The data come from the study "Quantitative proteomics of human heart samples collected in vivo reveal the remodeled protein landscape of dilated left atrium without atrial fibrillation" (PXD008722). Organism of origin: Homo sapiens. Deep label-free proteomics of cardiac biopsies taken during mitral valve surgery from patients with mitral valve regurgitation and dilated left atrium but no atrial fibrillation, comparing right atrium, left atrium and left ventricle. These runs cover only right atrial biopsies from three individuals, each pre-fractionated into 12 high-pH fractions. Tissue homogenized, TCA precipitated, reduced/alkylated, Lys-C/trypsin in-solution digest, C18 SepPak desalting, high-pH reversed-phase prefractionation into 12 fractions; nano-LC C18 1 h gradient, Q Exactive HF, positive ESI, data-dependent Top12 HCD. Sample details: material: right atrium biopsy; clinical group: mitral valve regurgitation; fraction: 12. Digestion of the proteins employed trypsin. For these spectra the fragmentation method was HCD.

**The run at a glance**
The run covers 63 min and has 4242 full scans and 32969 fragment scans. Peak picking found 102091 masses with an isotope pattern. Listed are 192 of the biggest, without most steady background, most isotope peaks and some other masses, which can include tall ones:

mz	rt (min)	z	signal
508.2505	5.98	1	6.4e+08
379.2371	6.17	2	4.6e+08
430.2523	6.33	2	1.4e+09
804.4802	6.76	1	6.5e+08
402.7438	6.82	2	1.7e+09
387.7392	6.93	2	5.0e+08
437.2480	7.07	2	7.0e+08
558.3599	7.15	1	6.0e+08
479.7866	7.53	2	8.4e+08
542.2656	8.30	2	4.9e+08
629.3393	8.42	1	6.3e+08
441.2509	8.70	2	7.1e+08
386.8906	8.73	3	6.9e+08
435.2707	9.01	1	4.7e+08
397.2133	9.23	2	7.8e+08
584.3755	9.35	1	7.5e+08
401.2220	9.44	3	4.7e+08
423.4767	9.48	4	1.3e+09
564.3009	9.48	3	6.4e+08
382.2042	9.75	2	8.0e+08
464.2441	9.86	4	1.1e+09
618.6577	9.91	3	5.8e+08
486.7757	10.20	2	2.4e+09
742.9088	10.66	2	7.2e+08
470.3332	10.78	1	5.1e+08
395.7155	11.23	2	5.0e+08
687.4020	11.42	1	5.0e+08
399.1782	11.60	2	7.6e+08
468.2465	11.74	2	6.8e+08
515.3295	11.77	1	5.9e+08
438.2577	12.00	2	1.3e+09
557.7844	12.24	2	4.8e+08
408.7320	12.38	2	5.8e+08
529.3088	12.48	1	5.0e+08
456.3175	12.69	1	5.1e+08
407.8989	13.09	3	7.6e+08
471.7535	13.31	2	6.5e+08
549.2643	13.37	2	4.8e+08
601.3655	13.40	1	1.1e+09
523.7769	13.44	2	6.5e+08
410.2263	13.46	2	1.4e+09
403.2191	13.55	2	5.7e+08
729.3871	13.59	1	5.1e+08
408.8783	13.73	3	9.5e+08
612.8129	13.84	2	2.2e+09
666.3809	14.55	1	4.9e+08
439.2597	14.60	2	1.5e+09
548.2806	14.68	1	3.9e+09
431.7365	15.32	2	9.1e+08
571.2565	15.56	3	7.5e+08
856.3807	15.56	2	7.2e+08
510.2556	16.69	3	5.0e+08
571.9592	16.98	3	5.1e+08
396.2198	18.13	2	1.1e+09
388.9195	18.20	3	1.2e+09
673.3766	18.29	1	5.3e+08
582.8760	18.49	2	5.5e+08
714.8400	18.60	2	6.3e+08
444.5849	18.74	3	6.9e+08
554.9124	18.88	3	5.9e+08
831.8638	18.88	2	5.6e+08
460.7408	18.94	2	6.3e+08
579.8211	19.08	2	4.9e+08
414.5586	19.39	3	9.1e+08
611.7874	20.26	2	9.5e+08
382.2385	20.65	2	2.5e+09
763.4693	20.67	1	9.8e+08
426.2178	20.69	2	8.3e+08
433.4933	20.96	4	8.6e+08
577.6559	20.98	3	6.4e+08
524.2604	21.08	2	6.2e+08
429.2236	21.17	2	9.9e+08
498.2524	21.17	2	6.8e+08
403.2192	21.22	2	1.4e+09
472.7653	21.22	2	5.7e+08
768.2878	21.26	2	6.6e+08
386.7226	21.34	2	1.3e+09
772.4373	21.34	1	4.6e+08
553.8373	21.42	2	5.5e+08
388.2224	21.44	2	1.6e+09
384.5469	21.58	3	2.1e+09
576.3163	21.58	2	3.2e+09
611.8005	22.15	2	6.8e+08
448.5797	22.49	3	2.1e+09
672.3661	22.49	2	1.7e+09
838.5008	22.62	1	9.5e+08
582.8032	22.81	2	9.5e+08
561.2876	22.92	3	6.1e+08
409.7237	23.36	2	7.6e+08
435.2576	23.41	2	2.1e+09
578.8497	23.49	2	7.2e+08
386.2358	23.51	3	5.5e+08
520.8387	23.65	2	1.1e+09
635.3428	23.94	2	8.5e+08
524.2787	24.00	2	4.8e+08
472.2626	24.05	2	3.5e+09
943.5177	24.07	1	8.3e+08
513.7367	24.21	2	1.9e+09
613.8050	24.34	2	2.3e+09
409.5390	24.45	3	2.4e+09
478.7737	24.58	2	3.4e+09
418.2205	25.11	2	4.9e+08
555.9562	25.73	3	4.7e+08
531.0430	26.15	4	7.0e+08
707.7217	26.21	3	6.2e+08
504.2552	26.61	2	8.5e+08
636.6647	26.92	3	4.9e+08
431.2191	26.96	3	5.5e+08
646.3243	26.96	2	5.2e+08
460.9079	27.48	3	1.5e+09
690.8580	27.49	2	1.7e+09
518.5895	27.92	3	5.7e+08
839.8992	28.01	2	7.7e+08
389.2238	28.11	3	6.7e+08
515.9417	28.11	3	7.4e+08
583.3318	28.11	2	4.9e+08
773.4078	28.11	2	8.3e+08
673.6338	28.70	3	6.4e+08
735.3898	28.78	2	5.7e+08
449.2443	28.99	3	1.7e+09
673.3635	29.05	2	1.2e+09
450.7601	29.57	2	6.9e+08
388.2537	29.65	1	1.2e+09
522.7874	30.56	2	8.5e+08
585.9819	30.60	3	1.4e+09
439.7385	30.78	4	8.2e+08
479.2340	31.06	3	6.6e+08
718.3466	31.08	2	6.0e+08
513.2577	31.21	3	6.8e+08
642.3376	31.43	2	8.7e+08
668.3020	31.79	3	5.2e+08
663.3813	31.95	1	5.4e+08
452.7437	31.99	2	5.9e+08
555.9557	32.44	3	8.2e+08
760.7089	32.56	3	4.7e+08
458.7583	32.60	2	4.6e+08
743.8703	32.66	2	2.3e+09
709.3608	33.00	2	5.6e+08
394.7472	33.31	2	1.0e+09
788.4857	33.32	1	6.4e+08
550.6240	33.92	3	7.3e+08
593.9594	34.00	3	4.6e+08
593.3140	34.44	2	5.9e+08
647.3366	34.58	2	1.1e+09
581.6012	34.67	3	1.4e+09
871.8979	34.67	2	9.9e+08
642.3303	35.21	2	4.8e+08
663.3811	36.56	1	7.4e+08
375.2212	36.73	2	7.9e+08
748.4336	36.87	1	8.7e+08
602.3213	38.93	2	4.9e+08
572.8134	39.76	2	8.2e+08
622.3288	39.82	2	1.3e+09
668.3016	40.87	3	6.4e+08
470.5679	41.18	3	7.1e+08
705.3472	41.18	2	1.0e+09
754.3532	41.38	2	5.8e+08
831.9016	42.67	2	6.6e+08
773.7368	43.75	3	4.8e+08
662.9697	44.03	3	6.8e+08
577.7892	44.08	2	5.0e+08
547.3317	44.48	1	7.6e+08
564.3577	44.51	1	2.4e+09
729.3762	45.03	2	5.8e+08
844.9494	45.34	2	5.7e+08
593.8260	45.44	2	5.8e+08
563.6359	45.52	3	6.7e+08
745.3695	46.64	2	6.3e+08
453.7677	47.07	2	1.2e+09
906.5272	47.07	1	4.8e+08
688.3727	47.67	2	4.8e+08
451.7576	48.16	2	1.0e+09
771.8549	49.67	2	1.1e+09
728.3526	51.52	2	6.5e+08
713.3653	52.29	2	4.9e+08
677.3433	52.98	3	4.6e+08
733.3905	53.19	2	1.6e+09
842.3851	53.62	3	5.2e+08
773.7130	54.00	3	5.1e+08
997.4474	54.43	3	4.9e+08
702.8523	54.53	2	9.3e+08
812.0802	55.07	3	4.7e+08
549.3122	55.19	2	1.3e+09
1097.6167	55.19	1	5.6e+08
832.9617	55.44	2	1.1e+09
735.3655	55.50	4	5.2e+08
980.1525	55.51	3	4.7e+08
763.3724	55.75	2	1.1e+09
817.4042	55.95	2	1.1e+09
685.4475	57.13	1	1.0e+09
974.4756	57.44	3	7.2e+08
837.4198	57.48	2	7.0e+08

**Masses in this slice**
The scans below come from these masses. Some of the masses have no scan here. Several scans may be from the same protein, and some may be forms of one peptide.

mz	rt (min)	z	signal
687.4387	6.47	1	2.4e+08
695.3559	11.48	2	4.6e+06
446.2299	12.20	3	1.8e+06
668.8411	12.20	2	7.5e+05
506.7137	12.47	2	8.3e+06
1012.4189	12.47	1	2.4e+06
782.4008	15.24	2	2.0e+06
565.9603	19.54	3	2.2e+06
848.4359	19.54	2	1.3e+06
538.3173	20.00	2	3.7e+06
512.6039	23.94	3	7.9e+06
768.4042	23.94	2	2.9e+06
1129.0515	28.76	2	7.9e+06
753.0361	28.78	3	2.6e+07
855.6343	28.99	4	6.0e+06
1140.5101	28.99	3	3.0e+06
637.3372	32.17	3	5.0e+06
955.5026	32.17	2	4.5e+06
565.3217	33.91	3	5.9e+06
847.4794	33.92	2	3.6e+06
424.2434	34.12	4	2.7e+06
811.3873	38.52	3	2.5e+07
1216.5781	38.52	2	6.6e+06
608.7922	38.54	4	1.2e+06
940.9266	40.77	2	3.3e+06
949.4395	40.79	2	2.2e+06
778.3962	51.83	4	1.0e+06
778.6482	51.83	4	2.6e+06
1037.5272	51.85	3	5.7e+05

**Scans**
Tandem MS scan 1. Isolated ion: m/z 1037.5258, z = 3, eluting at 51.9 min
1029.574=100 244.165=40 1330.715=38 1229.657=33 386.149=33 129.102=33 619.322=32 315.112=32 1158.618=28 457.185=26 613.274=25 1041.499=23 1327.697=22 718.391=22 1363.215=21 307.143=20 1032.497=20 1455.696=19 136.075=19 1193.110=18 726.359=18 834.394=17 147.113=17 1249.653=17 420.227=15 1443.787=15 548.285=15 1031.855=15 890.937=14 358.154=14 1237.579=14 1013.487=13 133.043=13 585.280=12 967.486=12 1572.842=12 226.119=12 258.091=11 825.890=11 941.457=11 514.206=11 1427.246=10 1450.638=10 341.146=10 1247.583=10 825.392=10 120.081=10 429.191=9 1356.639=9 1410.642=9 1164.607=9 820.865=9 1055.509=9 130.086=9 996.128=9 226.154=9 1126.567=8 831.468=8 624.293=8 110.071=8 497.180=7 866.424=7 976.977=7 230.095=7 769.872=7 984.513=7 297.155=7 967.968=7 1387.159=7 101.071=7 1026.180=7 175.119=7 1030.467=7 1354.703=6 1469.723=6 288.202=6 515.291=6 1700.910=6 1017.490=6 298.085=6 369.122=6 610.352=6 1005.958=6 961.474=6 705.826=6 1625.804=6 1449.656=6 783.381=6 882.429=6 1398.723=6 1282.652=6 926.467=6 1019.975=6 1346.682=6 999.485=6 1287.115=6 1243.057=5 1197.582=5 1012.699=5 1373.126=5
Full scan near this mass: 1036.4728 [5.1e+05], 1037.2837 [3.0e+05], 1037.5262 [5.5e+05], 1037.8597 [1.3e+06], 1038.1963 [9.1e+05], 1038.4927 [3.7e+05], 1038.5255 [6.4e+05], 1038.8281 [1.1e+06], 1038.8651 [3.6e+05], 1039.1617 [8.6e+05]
Sequence: C(+57.02)PGAAGVLGPHTEYKELTAEPTIVAQLC(+57.02)K (firm, 99%)
Fragment ions:
ion	m/z
y9	1029.574
y11	1229.657
b4	386.149
y1-H2O	129.102
y5	619.322
b3	315.112
y10	1158.618
b5	457.185
b7	613.274
b20++	1041.499
y24++	1327.697
y6	718.391
y25++	1363.215
y2	307.143
b20-H2O++	1032.497
Imm-Y	136.075
y21++	1193.110
b8	726.359
b16++	834.394
y1	147.113
y22++	1249.653
y3	420.227
y13	1443.787
y4	548.285
precursor-NH3+++	1031.855
b17++	890.937
a4	358.154
a1	133.043
a7	585.280
int PGA	226.119
b2	258.091
b16-H2O++ isotope	825.890
b18++	941.457
b6	514.206
y27++	1427.246
b13	1247.583
b16-H2O++	825.392
a5	429.191
b14	1410.642
y20++	1164.607
y1-NH3	130.086
y7	831.468
b13++	624.293
Imm-H	110.071
b19++	976.977
a2	230.095
b15++	769.872
int PGAA	297.155
b19-H2O++	967.968
Imm-Q	101.071
y25-NH3++	1354.703
y9++	515.291
y15	1700.910
b11	1017.490
int PTIVAQ	610.352
b14++	705.826
b9	783.381
b17-NH3++	882.429
y26++	1398.723
b11-H2O	999.485

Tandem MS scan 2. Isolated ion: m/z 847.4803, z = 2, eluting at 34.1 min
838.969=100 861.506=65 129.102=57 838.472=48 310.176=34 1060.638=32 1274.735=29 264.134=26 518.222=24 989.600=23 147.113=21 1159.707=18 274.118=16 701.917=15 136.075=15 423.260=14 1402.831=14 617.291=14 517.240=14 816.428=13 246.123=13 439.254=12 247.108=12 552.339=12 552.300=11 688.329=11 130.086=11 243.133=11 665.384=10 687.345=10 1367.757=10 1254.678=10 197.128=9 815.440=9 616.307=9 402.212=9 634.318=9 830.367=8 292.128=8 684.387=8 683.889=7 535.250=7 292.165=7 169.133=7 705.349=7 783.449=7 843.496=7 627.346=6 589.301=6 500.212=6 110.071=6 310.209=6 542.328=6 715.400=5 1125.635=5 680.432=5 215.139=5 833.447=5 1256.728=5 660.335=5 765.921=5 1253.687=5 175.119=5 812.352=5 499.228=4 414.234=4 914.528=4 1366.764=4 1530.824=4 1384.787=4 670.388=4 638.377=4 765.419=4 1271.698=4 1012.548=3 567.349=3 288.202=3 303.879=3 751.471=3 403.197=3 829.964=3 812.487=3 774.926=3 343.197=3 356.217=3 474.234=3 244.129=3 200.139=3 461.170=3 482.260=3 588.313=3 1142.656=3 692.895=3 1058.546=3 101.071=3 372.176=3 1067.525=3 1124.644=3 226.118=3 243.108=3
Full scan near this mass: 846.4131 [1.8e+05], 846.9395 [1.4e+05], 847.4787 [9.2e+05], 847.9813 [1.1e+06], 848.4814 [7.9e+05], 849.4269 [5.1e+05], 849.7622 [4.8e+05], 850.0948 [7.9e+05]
Sequence: QYKDVAKPVIELYK (firm, 99%)
Fragment ions:
ion	m/z
precursor-NH3++	838.969
y7	861.506
y1-H2O	129.102
precursor-H2O++	838.472
y2	310.176
y9	1060.638
y11	1274.735
a2	264.134
b4-NH3	518.222
y8	989.600
y1	147.113
y10	1159.707
b2-H2O	274.118
y12++	701.917
Imm-Y	136.075
y3	423.260
y12	1402.831
b5-NH3	617.291
b4-H2O	517.240
b7-NH3	816.428
int PVIE	439.254
int PVIEL	552.339
y4	552.300
b6-NH3	688.329
y1-NH3	130.086
int IE	243.133
y5	665.384
b6-H2O	687.345
b12-NH3	1367.757
b11-NH3	1254.678
int PV	197.128
b7-H2O	815.440
b5-H2O	616.307
b3-H2O	402.212
b5	634.318
b2	292.128
b12-NH3++	684.387
b12-H2O++	683.889
b4	535.250
y2-H2O	292.165
int PV-CO	169.133
b6	705.349
y13++	783.449
y7-H2O	843.496
b11-H2O++	627.346
int PVI	310.209
int PVIELY	715.400
b10-NH3	1125.635
int IE-CO	215.139
b7	833.447
y11-H2O	1256.728
b13-H2O++ isotope	765.921
b11-H2O	1253.687
int KDVA	414.234
b12-H2O	1366.764
b13-NH3	1530.824
b12	1384.787
b13-H2O++	765.419
b11	1271.698
b9-NH3	1012.548
b3-NH3	403.197
int KDV	343.197
int IEL	356.217
int KD	244.129
int AK	200.139
b10	1142.656
b12++	692.895
a1	101.071
b10-H2O	1124.644

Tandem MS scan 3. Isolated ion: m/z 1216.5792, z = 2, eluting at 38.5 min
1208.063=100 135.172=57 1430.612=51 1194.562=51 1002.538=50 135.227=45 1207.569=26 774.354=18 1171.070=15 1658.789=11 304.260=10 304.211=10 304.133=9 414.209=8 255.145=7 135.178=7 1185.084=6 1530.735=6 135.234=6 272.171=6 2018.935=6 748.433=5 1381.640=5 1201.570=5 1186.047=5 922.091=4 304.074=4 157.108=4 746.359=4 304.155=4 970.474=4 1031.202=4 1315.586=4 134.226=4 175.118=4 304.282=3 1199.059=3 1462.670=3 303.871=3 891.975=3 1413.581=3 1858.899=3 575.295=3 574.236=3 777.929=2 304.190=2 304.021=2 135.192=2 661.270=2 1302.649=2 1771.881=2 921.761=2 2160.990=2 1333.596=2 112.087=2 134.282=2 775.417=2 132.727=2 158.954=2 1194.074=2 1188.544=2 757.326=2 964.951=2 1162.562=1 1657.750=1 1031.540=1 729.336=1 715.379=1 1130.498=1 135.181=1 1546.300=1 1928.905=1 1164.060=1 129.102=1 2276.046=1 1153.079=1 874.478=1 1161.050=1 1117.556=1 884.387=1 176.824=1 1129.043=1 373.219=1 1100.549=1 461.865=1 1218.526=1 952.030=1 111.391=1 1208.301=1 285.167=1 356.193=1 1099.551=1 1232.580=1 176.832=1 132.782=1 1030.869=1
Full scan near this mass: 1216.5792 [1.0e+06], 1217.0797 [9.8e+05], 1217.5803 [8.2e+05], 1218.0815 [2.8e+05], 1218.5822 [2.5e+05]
Sequence: RQEC(+57.02)SIPVC(+57.02)GQDQVTVAMTPR (firm, 99%)
Fragment ions:
ion	m/z
precursor-NH3++	1208.063
b12	1430.612
y9	1002.538
precursor-H2O++	1207.569
b6	774.354
y15	1658.789
int AMT	304.133
b3	414.209
y2-NH3	255.145
y2	272.171
y18	2018.935
y1-H2O	157.108
a6	746.359
b8	970.474
b11	1315.586
y1	175.118
y13	1462.670
b12-NH3	1413.581
y17	1858.899
y5	575.295
b4	574.236
b5	661.270
y12	1302.649
y16	1771.881
b19	2160.990
Imm-R-NH3	112.087
y7	775.417
b6-NH3	757.326
b17++	964.951
b14	1657.750
b9	1130.498
b17	1928.905
y20	2276.046
y8	874.478
y10	1117.556
y3	373.219
y10-NH3	1100.549
b2	285.167
y3-NH3	356.193
y10-H2O	1099.551

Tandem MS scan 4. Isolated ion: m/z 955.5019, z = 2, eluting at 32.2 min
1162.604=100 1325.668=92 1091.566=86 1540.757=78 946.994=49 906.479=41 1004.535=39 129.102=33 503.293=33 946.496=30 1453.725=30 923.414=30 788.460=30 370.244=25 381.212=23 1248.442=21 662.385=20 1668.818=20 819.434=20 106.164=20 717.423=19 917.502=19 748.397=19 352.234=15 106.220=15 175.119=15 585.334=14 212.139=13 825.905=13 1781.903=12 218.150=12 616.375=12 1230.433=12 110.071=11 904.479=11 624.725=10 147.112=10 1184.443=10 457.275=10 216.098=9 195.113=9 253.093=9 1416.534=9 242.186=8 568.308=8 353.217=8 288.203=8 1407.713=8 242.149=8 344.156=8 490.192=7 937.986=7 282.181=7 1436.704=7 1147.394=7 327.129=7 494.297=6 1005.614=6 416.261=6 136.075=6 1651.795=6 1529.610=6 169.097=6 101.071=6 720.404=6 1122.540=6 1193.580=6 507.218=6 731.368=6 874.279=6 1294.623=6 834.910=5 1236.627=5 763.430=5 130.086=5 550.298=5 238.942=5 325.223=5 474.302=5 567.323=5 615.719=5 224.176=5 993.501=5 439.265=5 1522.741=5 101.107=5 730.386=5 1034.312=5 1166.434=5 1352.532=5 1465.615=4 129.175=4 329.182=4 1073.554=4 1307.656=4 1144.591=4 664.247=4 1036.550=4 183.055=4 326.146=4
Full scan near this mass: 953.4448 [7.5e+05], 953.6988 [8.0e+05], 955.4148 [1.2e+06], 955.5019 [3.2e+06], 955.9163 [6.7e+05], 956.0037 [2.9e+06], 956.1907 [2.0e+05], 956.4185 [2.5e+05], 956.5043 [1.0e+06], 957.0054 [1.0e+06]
Sequence: KLQSQYASSEATISQLR (firm, 99%)
Fragment ions:
ion	m/z
y11	1162.604
y12	1325.668
y10	1091.566
y14	1540.757
precursor-NH3++	946.994
y9	1004.535
y4	503.293
precursor-H2O++	946.496
y13	1453.725
y7	788.460
b3	370.244
y15	1668.818
b7	819.434
y6	717.423
y8	917.502
b6	748.397
b3-H2O	352.234
y1	175.119
b5	585.334
y15-H2O++	825.905
y16	1781.903
y5	616.375
b4	457.275
int QS	216.098
b2	242.186
b5-NH3	568.308
b3-NH3	353.217
y2	288.203
b13	1407.713
int LQ	242.149
int QSQ	344.156
y13-NH3	1436.704
y3	416.261
Imm-Y	136.075
y15-NH3	1651.795
Imm-Q	101.071
a6	720.404
b10	1122.540
b11	1193.580
int QSQY	507.218
b6-NH3	731.368
b12	1294.623
y15++	834.910
b5-H2O	567.323
b2-H2O	224.176
b9	993.501
b4-H2O	439.265
y14-H2O	1522.741
a1	101.107
b6-H2O	730.386
int LQS	329.182
y10-H2O	1073.554
y12-H2O	1307.656
y11-H2O	1144.591
int QSQ-H2O	326.146

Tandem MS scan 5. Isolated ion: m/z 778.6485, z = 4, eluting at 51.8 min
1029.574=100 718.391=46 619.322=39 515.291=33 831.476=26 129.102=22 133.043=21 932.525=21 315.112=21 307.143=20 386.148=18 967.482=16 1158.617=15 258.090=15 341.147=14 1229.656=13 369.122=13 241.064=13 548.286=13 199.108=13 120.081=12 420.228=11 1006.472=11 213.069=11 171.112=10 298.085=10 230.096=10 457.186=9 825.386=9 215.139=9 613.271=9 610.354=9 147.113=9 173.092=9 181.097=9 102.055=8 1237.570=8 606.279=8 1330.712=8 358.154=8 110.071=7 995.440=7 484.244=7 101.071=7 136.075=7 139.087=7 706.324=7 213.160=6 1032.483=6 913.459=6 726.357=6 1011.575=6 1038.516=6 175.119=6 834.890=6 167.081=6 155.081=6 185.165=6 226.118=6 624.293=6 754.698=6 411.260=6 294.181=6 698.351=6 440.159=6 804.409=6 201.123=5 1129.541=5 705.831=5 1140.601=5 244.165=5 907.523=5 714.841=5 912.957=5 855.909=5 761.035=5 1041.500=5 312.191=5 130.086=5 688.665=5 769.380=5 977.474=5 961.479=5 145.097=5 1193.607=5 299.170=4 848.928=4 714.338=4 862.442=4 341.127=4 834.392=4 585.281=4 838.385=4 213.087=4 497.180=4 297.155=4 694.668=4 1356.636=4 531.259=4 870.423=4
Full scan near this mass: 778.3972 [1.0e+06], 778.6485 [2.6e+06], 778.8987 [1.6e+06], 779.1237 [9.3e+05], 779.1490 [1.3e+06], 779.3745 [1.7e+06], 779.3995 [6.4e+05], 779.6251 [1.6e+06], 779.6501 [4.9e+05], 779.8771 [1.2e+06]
Sequence: C(+57.02)PGAAGVLGPHTEYKELTAEPTIVAQLC(+57.02)K isolated at M+1 (firm, 99%)
Fragment ions:
ion	m/z
y9	1029.574
y6	718.391
y5	619.322
y9++	515.291
y7	831.476
y1-H2O	129.102
a1	133.043
y8	932.525
b3	315.112
y2	307.143
b4	386.148
y10	1158.617
b2	258.090
y11	1229.656
y4	548.286
int PT	199.108
y3	420.228
int LG	171.112
a2	230.096
b5	457.186
b16-H2O++	825.386
int LT	215.139
b7	613.271
int PTIVAQ	610.354
y1	147.113
int TA	173.092
int PT-H2O	181.097
Imm-E	102.055
y12	1330.712
a4	358.154
Imm-H	110.071
Imm-Q	101.071
Imm-Y	136.075
int VL	213.160
b8	726.357
b16++ isotope	834.890
int PG	155.081
int VL-CO	185.165
int PGA	226.118
b13++	624.293
int PTIV	411.260
int PTI-H2O	294.181
b14++	705.831
y10-H2O	1140.601
b20++	1041.500
int PTI	312.191
y1-NH3	130.086
int TA-CO	145.097
int VAQ	299.170
b16++	834.392
a7	585.281
int PGAA	297.155
b20+++	694.668
y4-NH3	531.259

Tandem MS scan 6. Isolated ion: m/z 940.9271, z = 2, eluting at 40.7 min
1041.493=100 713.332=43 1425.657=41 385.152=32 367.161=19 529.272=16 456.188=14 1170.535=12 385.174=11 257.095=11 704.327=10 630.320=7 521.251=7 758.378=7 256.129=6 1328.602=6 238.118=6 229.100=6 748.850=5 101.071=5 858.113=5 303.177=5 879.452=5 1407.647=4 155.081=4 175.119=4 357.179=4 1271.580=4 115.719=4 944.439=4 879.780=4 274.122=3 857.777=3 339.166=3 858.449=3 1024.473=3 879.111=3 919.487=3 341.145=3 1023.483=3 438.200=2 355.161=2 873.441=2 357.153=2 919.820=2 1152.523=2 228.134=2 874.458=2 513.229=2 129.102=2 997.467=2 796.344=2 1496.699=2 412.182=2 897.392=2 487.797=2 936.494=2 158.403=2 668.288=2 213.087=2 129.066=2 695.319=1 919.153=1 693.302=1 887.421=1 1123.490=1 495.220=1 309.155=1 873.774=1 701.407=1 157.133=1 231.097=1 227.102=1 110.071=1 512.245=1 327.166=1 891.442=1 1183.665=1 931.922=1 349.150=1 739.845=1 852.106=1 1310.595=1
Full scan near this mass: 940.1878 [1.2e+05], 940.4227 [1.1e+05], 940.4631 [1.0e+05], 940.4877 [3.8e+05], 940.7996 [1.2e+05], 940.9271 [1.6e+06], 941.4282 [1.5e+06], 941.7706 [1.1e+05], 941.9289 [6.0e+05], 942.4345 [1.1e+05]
Sequence: C(+39.99)LQAPGTEPGEQTPEGAR (fair, 75%)
Fragment ions:
ion	m/z
y10	1041.493
y14++	713.332
y14	1425.657
b3	385.152
y5	529.272
b4	456.188
y11	1170.535
int PGTE	385.174
b2	257.095
y14-H2O++	704.327
y6	630.320
y10++	521.251
y7	758.378
int PGT	256.129
y13	1328.602
int PGT-H2O	238.118
a2	229.100
y15++	748.850
Imm-Q	101.071
y3	303.177
y14-H2O	1407.647
int PG	155.081
y1	175.119
y12	1271.580
y9	944.439
y10-NH3	1024.473
y10-H2O	1023.483
int PEGA	355.161
y11-H2O	1152.523
int PGEQT	513.229
y15	1496.699
int PGEQ	412.182
int TE-H2O	213.087
int GA	129.066
b7-H2O	693.302
y8	887.421
int QTP-H2O	309.155
int TE	231.097
int EP	227.102
y5-NH3	512.245
int QTP	327.166
precursor-H2O++	931.922
y15-H2O++	739.845
y13-H2O	1310.595

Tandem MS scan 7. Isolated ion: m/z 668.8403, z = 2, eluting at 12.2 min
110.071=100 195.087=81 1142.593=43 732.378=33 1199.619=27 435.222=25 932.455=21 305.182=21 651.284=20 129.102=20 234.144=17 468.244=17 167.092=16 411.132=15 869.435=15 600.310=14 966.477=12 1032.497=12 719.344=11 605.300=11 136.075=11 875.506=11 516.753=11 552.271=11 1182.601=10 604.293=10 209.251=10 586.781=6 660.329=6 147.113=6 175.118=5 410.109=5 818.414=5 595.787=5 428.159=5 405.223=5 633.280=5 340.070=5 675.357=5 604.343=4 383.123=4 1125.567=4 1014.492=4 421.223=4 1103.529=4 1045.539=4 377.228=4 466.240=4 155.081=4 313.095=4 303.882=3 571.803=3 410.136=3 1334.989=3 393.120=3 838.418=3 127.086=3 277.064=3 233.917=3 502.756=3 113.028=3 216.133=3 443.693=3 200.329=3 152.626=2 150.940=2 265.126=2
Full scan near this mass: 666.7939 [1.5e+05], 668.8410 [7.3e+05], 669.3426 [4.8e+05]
Sequence: HGPINVNHYASK (firm, 99%)
Fragment ions:
ion	m/z
Imm-H	110.071
b2	195.087
y10	1142.593
b7	732.378
y11	1199.619
b8++	435.222
y8	932.455
y3	305.182
y1-H2O	129.102
y2	234.144
y4	468.244
a2	167.092
b8	869.435
y11++	600.310
b9	1032.497
y6	719.344
y5	605.300
Imm-Y	136.075
b9++	516.753
b10++	552.271
b11-H2O++	586.781
precursor-NH3++	660.329
y1	147.113
y7	818.414
b11++	595.787
b4	405.223
int PINVNH	675.357
y10-NH3	1125.567
b9-H2O	1014.492
b10	1103.529
y9	1045.539
a4	377.228
int GP	155.081
y10++	571.803
int GP-CO	127.086
y2-H2O	216.133

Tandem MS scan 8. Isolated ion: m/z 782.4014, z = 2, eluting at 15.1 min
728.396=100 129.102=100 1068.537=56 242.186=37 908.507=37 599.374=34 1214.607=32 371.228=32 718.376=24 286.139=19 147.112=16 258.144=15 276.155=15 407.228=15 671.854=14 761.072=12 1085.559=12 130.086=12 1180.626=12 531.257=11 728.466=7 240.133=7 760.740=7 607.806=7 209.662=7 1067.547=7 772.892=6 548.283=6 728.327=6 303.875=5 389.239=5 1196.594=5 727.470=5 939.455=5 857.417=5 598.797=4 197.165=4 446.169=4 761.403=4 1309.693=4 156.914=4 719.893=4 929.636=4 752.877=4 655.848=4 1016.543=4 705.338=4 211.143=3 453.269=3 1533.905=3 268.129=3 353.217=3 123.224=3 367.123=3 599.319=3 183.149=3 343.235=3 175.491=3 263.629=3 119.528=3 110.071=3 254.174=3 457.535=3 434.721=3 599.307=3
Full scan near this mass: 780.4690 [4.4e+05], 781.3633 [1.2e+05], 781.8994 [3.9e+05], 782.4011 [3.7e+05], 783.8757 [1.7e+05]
Sequence: unknown

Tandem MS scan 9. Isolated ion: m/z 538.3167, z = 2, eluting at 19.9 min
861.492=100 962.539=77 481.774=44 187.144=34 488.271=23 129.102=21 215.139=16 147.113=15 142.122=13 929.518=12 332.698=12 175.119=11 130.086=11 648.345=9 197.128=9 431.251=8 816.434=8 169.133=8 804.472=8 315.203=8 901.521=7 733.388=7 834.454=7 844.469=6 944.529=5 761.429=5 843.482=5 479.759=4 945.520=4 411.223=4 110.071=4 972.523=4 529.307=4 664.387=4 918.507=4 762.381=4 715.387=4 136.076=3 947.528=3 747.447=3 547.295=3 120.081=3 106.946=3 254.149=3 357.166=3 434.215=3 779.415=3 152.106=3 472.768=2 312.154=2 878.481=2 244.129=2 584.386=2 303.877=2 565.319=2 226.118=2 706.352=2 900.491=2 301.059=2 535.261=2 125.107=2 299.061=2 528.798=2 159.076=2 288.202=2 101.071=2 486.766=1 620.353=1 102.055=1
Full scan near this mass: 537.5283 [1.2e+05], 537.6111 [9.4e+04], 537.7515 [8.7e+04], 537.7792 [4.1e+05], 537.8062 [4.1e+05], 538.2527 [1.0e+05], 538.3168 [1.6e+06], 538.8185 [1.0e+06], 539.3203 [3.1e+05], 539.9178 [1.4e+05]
Sequence: ITGGYRLPAK (firm, 99%)
Fragment ions:
ion	m/z
y8	861.492
y9	962.539
y9++	481.774
a2	187.144
y1-H2O	129.102
b2	215.139
y1	147.113
b9	929.518
y1-NH3	130.086
b6	648.345
b2-H2O	197.128
y8++	431.251
y7	804.472
y3	315.203
a9	901.521
y8-NH3	844.469
y9-H2O	944.529
b7	761.429
y9-NH3	945.520
precursor-H2O++	529.307
Imm-Y	136.076
y6	747.447
b3-H2O	254.149
int GGYR	434.215
y9-H2O++	472.768
y5	584.386
int TG	159.076
a6	620.353
Probable second peptide in the scan: VPVDVAYRR, 2+, precursor 537.81. Ions: y1 175.119, b4 411.223, y4 565.319, y5 664.387, y6 779.415, y7 878.481, b8 900.491

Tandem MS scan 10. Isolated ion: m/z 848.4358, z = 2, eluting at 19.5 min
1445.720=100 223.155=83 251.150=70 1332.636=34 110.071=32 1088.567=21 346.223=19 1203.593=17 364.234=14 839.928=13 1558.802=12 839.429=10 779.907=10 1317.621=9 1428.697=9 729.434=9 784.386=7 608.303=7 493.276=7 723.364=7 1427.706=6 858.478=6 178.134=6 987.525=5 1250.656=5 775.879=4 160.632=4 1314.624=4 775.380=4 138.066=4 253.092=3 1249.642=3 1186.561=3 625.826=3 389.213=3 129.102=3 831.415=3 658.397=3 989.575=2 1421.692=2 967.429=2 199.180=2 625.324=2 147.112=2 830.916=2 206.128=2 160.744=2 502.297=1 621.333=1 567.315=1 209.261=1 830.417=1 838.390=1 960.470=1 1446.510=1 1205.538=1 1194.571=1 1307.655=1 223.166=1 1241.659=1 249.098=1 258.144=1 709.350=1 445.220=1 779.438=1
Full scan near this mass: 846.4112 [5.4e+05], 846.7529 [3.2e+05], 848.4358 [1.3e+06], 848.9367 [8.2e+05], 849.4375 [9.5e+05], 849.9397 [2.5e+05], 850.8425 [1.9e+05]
Sequence: HIIEDTEEARLNQK (firm, 99%)
Fragment ions:
ion	m/z
y12	1445.720
a2	223.155
b2	251.150
y11	1332.636
Imm-H	110.071
y9	1088.567
b3-H2O	346.223
y10	1203.593
b3	364.234
precursor-NH3++	839.928
y13	1558.802
precursor-H2O++	839.429
y13++	779.907
y12-NH3	1428.697
y6	729.434
b5	608.303
b4	493.276
y12++	723.364
y12-H2O	1427.706
y7	858.478
y8	987.525
b13++ isotope	775.879
y11-H2O	1314.624
b13++	775.380
y10-NH3	1186.561
y3	389.213
y1-H2O	129.102
y5	658.397
b12	1421.692
b8	967.429
y1	147.112
y4	502.297
b7	838.390
b10	1194.571
b11	1307.655
y2-NH3	258.144
b6	709.350

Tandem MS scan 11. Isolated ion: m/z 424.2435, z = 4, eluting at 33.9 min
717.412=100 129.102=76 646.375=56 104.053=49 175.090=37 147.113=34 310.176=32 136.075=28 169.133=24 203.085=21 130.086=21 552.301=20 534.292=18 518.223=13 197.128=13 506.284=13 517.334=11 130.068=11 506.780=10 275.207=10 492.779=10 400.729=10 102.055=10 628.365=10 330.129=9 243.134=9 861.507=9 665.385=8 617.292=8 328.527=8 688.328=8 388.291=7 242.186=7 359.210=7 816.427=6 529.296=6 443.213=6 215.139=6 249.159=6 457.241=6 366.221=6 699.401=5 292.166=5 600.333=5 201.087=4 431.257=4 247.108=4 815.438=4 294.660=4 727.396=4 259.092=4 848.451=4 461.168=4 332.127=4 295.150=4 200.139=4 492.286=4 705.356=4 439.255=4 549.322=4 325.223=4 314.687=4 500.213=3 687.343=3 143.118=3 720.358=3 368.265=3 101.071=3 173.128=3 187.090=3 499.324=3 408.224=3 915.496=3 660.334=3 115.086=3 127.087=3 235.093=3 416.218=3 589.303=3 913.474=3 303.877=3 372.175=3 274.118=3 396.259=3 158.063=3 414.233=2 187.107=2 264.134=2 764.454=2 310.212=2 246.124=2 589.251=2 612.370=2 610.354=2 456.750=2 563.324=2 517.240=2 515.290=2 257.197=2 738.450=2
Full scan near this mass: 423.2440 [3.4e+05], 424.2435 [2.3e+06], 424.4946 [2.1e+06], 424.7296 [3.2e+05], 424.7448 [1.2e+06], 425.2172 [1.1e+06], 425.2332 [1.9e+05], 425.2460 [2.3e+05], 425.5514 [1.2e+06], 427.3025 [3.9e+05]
The same neutral mass as scan 2, at another charge and at about the same time. Shared peaks include scan 2's b6, y1, y2, y4, y5 and y7.
Sequence: QYKDVAKPVIELYK (firm, 99%)
Fragment ions:
ion	m/z
y1-H2O	129.102
y1	147.113
y2	310.176
Imm-Y	136.075
y1-NH3	130.086
y4	552.301
y4-H2O	534.292
b4-NH3	518.223
b9-H2O++	506.284
b9-NH3++	506.780
Imm-E	102.055
y7	861.507
y5	665.385
b5-NH3	617.292
b6-NH3	688.328
b7-NH3	816.427
b8-NH3++	457.241
y2-H2O	292.166
y7++	431.257
b7-H2O	815.438
b6	705.356
int PVIE	439.255
int KPV	325.223
b6-H2O	687.343
a1	101.071
b7-H2O++	408.224
b8-NH3	913.474
b2-H2O	274.118
int VAKP	396.259
int KDVA	414.233
a2	264.134
y6	764.454
int PVI	310.212
b8-H2O++	456.750
b4-H2O	517.240
b9++	515.290

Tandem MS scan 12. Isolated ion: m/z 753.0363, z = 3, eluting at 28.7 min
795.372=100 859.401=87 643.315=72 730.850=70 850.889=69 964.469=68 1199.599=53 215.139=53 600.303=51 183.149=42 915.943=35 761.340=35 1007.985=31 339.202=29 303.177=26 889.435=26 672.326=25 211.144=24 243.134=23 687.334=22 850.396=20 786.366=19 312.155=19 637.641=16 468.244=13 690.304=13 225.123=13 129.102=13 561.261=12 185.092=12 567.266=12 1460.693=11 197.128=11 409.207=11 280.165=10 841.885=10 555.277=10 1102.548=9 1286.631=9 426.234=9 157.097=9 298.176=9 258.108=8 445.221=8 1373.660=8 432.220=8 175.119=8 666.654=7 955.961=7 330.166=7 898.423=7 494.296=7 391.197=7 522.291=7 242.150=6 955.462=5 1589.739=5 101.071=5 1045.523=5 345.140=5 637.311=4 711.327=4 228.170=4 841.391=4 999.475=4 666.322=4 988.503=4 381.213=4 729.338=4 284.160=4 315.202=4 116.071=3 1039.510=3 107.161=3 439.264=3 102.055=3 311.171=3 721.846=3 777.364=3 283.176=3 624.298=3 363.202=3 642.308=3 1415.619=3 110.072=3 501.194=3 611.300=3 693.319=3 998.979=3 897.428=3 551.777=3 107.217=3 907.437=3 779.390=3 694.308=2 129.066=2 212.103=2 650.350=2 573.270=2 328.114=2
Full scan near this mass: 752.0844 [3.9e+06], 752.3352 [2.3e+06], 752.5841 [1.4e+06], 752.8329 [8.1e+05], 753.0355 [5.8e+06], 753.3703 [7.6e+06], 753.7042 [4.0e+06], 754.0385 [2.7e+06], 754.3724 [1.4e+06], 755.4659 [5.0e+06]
Sequence: ELSPLQESSSPGGVKAEEEQR (firm, 99%)
Fragment ions:
ion	m/z
y15++	795.372
y16++	859.401
y18+++	643.315
y14++	730.850
y16-NH3++	850.889
y18++	964.469
y11	1199.599
a2	215.139
y11++	600.303
int PL-CO	183.149
y17++	915.943
y6	761.340
y19++	1007.985
int PLQ	339.202
y2	303.177
y7	889.435
y19+++	672.326
int PL	211.144
b2	243.134
y13++	687.334
y16-H2O++	850.396
y15-H2O++	786.366
b3-H2O	312.155
int PLQE	468.244
y5	690.304
b2-H2O	225.123
int GV-CO	129.102
y4	561.261
int SP	185.092
y14	1460.693
b4-H2O	409.207
int LSP-H2O	280.165
int PLQES	555.277
y10	1102.548
y12	1286.631
int SPLQ	426.234
int GV	157.097
int LSP	298.176
int QE	258.108
y7++	445.221
y13	1373.660
y3	432.220
y1	175.119
y18-NH3++	955.961
b3	330.166
b5-H2O	522.291
int LQ	242.150
y18-H2O++	955.462
y15	1589.739
Imm-Q	101.071
y9	1045.523
int QES	345.140
int VK	228.170
y19-NH3++	999.475
y8	988.503
int PGGVK	439.264
a1	102.055
int PGGV	311.171
y14-H2O++	721.846
int PLQESS	642.308
y19-H2O++	998.979
y10++	551.777
y17-NH3++	907.437
b7-H2O	779.390
int PGG	212.103
b6-H2O	650.350

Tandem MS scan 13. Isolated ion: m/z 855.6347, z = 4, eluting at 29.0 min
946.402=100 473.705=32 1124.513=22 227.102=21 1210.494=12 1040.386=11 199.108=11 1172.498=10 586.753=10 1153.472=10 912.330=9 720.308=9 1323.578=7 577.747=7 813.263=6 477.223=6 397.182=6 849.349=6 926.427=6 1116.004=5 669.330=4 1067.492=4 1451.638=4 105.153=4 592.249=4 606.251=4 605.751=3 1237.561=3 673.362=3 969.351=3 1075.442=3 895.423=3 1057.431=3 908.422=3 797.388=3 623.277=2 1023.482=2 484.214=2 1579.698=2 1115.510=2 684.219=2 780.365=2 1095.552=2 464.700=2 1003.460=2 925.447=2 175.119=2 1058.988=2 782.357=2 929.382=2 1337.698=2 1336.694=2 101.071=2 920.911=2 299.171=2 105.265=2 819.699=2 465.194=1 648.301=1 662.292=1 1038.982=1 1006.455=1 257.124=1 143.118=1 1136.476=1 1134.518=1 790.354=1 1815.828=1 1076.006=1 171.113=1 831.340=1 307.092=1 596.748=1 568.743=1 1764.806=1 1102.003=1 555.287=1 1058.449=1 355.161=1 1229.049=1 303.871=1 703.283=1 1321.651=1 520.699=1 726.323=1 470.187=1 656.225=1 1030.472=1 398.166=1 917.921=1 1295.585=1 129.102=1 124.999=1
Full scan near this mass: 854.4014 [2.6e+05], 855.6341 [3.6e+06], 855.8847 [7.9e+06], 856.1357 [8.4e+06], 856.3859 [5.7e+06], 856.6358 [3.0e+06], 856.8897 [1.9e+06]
Sequence: SDDNDHEVGALGLQQGKSPGAGNPEPEQDC(+57.02)AAR (firm, 99%)
Fragment ions:
ion	m/z
y8	946.402
y8++	473.705
b23++	1124.513
int PE	227.102
b12	1210.494
b10	1040.386
int PE-CO	199.108
y10	1172.498
y10++	586.753
b11	1153.472
b8	912.330
y6	720.308
b13	1323.578
y10-H2O++	577.747
b7	813.263
y4	477.223
int PGAGN	397.182
y7	849.349
b18++	926.427
b23-NH3++	1116.004
b22++	1067.492
b14	1451.638
y5	592.249
b12++ isotope	606.251
b12++	605.751
b25++	1237.561
b9	969.351
y9	1075.442
y9-H2O	1057.431
b15	1579.698
b23-H2O++	1115.510
b6	684.219
y8-H2O++	464.700
b20++	1003.460
y1	175.119
b24+++	782.357
y8-NH3	929.382
Imm-Q	101.071
y18++	920.911
int GLQ	299.171
y8-NH3++	465.194
b13++	662.292
b21++	1038.982
int QQ	257.124
int LG-CO	143.118
b15++	790.354
int LG	171.113
y7-H2O	831.340
b12-H2O++	596.748
b17	1764.806
int PEQ	355.161
b25-NH3++	1229.049
y6-NH3	703.283
b10++	520.699
b14++	726.323
int PEQD	470.187
a6	656.225
b21-NH3++	1030.472
int GNPE	398.166
b18-NH3++	917.921
a13	1295.585

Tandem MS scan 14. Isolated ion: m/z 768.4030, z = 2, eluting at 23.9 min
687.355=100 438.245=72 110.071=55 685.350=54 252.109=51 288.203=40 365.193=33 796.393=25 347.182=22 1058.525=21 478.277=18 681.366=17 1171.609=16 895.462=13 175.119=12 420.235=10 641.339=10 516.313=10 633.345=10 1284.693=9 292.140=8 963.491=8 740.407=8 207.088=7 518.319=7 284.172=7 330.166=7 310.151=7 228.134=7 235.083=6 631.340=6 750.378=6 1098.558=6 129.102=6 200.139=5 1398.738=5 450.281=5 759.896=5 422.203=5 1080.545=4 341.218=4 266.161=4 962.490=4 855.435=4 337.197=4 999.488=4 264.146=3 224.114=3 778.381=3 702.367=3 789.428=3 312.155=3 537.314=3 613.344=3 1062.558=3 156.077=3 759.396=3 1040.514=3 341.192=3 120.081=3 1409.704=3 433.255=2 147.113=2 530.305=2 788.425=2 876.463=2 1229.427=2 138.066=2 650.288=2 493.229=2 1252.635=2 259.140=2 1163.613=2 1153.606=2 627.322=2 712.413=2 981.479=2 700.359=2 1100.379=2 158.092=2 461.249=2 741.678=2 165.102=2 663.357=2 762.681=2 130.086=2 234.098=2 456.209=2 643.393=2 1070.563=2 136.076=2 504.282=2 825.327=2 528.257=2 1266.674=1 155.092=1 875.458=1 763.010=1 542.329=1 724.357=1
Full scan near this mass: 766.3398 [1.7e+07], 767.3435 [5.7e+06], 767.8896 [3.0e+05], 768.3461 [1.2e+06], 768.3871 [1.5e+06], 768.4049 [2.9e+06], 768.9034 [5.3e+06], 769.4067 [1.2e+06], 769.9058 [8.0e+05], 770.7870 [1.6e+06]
Sequence: HNIIYVN(+0.98)GSVPGHK (firm, 99%)
Fragment ions:
ion	m/z
y4	438.245
Imm-H	110.071
b2	252.109
b3	365.193
y8	796.393
b3-H2O	347.182
y10	1058.525
b4	478.277
y7	681.366
y11	1171.609
y9	895.462
y4-H2O	420.235
b5	641.339
y12	1284.693
int PGH	292.140
b6	740.407
y2	284.172
int NI	228.134
b2-NH3	235.083
b10	1098.558
y1-H2O	129.102
int NI-CO	200.139
y13	1398.738
a4	450.281
precursor-H2O++ isotope	759.896
b10-H2O	1080.545
int NII	341.218
y2-H2O	266.161
b7	855.435
a3	337.197
b9	999.488
a2	224.114
y8-H2O	778.381
y5	537.314
a5	613.344
precursor-H2O++	759.396
y10-H2O	1040.514
y3	341.192
y1	147.113
b12	1252.635
y11-H2O	1153.606
a6	712.413
b9-H2O	981.479
b4-NH3	461.249
y7-H2O	663.357
y1-NH3	130.086
b2-H2O	234.098
a10	1070.563
Imm-Y	136.076
int NIIY	504.282
y12-H2O	1266.674

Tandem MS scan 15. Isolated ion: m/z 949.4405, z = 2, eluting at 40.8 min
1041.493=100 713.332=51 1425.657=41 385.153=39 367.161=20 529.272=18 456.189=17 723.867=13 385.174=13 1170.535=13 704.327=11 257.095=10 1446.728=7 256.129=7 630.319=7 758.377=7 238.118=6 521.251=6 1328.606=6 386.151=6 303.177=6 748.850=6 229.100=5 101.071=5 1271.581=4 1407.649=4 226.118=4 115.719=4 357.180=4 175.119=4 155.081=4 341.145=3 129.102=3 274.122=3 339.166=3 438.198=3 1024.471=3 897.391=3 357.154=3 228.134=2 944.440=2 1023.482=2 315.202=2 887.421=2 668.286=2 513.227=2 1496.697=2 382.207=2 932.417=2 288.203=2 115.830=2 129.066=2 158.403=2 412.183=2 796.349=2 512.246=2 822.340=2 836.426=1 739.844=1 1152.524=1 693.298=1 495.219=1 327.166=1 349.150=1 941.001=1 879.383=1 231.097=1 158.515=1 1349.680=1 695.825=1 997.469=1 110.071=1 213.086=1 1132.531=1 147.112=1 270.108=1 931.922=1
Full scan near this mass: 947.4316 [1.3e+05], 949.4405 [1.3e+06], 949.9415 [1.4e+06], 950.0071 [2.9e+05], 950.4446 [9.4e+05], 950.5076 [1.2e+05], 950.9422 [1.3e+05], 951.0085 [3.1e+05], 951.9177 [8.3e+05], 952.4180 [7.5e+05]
Sequence: C(+57.02)LQAPGTEPGEQTPEGAR (firm, 99%)
Fragment ions:
ion	m/z
y10	1041.493
y14++	713.332
y14	1425.657
b3-NH3	385.153
y5	529.272
b4-NH3	456.189
int PGTE	385.174
y11	1170.535
y14-H2O++	704.327
int PGT	256.129
y6	630.319
y7	758.377
int PGT-H2O	238.118
y10++	521.251
y13	1328.606
y3	303.177
y15++	748.850
Imm-Q	101.071
y12	1271.581
y14-H2O	1407.649
int APG	226.118
y1	175.119
int PG	155.081
b2	274.122
y10-NH3	1024.471
y9	944.440
y10-H2O	1023.482
y8	887.421
int PGEQT	513.227
y15	1496.697
int GA	129.066
int PGEQ	412.183
y5-NH3	512.246
y15-H2O++	739.844
y11-H2O	1152.524
int QTP	327.166
int TE	231.097
int TE-H2O	213.086

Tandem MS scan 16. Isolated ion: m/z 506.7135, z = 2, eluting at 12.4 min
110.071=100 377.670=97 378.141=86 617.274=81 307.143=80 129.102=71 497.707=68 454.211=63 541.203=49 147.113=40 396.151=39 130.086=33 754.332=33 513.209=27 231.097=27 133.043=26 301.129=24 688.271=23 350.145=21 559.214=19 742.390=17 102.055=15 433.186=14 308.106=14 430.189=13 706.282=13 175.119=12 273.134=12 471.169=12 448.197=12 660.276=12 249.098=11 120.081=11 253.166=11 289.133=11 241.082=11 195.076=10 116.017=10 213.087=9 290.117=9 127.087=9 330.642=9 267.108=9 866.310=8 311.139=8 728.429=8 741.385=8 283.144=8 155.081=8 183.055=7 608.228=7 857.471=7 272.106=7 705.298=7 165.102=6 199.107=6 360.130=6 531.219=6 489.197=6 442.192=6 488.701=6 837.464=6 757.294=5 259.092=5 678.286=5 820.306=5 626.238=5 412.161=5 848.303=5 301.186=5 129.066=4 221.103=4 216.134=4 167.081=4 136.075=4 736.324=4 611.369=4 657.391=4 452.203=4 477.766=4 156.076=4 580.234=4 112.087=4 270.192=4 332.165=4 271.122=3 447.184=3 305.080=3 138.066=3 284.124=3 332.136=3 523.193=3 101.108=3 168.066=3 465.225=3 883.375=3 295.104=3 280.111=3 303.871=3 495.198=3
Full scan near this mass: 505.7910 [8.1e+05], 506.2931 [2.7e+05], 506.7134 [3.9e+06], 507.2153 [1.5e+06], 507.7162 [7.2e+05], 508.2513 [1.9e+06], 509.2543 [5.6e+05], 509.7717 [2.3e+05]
Sequence: EEHYFC(+57.02)K (firm, 99%)
Fragment ions:
ion	m/z
Imm-H	110.071
y5++	377.670
b3-H2O	378.141
y4	617.274
y2	307.143
y1-H2O	129.102
precursor-H2O++	497.707
y3	454.211
b4-H2O	541.203
y1	147.113
b3	396.151
y1-NH3	130.086
y5	754.332
a2	231.097
Imm-C(cam)	133.043
int HY	301.129
b5-H2O	688.271
b4	559.214
a1	102.055
y6-H2O++	433.186
int FC(+57.02)	308.106
b5	706.282
int HY-CO	273.134
int YFC(+57.02)	471.169
int HYF	448.197
int EH-H2O	249.098
Imm-F	120.081
y2-H2O	289.133
b2-H2O	241.082
y2-NH3	290.117
int EH	267.108
b6	866.310
int YF	311.139
int YF-CO	283.144
int HYFC(+57.02)	608.228
a4	531.219
y6++	442.192
b2	259.092
a5	678.286
b6-H2O	848.303
Imm-Y	136.075
Imm-K	101.108
y6	883.375
b4++	280.111

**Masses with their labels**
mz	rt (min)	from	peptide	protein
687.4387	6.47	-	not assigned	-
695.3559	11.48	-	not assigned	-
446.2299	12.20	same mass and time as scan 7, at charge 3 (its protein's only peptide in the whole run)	HGPINVNHYASK	NINJ1 (rests on one peptide)
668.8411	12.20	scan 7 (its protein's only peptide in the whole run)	HGPINVNHYASK	NINJ1 (rests on one peptide)
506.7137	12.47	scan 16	EEHYFC(+57.02)K	MACROD1
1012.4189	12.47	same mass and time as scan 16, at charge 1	EEHYFC(+57.02)K	MACROD1
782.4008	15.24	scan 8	not assigned	-
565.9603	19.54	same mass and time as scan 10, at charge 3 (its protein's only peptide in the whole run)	HIIEDTEEARLNQK	MTR (rests on one peptide)
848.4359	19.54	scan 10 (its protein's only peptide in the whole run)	HIIEDTEEARLNQK	MTR (rests on one peptide)
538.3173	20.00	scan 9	ITGGYRLPAK	MACROD1
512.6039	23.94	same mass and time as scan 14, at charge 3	HNIIYVN(+0.98)GSVPGHK	MRPL3
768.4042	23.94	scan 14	HNIIYVN(+0.98)GSVPGHK	MRPL3
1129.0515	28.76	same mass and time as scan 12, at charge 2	ELSPLQESSSPGGVKAEEEQR	MYLK3
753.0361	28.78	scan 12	ELSPLQESSSPGGVKAEEEQR	MYLK3
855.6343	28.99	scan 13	SDDNDHEVGALGLQQGKSPGAGNPEPEQDC(+57.02)AAR	MYLK3
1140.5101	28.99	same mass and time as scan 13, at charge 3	SDDNDHEVGALGLQQGKSPGAGNPEPEQDC(+57.02)AAR	MYLK3
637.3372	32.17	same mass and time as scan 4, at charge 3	KLQSQYASSEATISQLR	EEA1
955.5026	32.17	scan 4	KLQSQYASSEATISQLR	EEA1
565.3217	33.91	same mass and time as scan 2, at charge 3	QYKDVAKPVIELYK	AK4
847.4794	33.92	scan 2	QYKDVAKPVIELYK	AK4
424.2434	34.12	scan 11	QYKDVAKPVIELYK	AK4
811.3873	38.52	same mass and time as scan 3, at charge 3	RQEC(+57.02)SIPVC(+57.02)GQDQVTVAMTPR	F2
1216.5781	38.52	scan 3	RQEC(+57.02)SIPVC(+57.02)GQDQVTVAMTPR	F2
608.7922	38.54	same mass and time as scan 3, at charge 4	RQEC(+57.02)SIPVC(+57.02)GQDQVTVAMTPR	F2
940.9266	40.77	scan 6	C(+39.99)LQAPGTEPGEQTPEGAR (uncertain)	MYLK3, if the peptide is right
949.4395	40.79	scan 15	C(+57.02)LQAPGTEPGEQTPEGAR	MYLK3
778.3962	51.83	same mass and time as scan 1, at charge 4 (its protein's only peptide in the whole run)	C(+57.02)PGAAGVLGPHTEYKELTAEPTIVAQLC(+57.02)K	THTPA (rests on one peptide)
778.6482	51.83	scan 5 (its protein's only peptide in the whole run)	C(+57.02)PGAAGVLGPHTEYKELTAEPTIVAQLC(+57.02)K isolated at M+1	THTPA (rests on one peptide)
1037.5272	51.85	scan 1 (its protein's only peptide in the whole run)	C(+57.02)PGAAGVLGPHTEYKELTAEPTIVAQLC(+57.02)K	THTPA (rests on one peptide)

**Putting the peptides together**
- Scans 9 and 16: 2 peptides of ADP-ribose glycohydrolase MACROD1 (MACROD1, Q9BQ69). These scans cover residues 111-117 and 212-221 of its 325 residues.
- Scans 12, 13 and 15: 3 peptides of Myosin light chain kinase 3 (MYLK3, Q32MK0). These scans cover residues 381-419 and 433-465 of its 819 residues. Scan 6 may belong here too.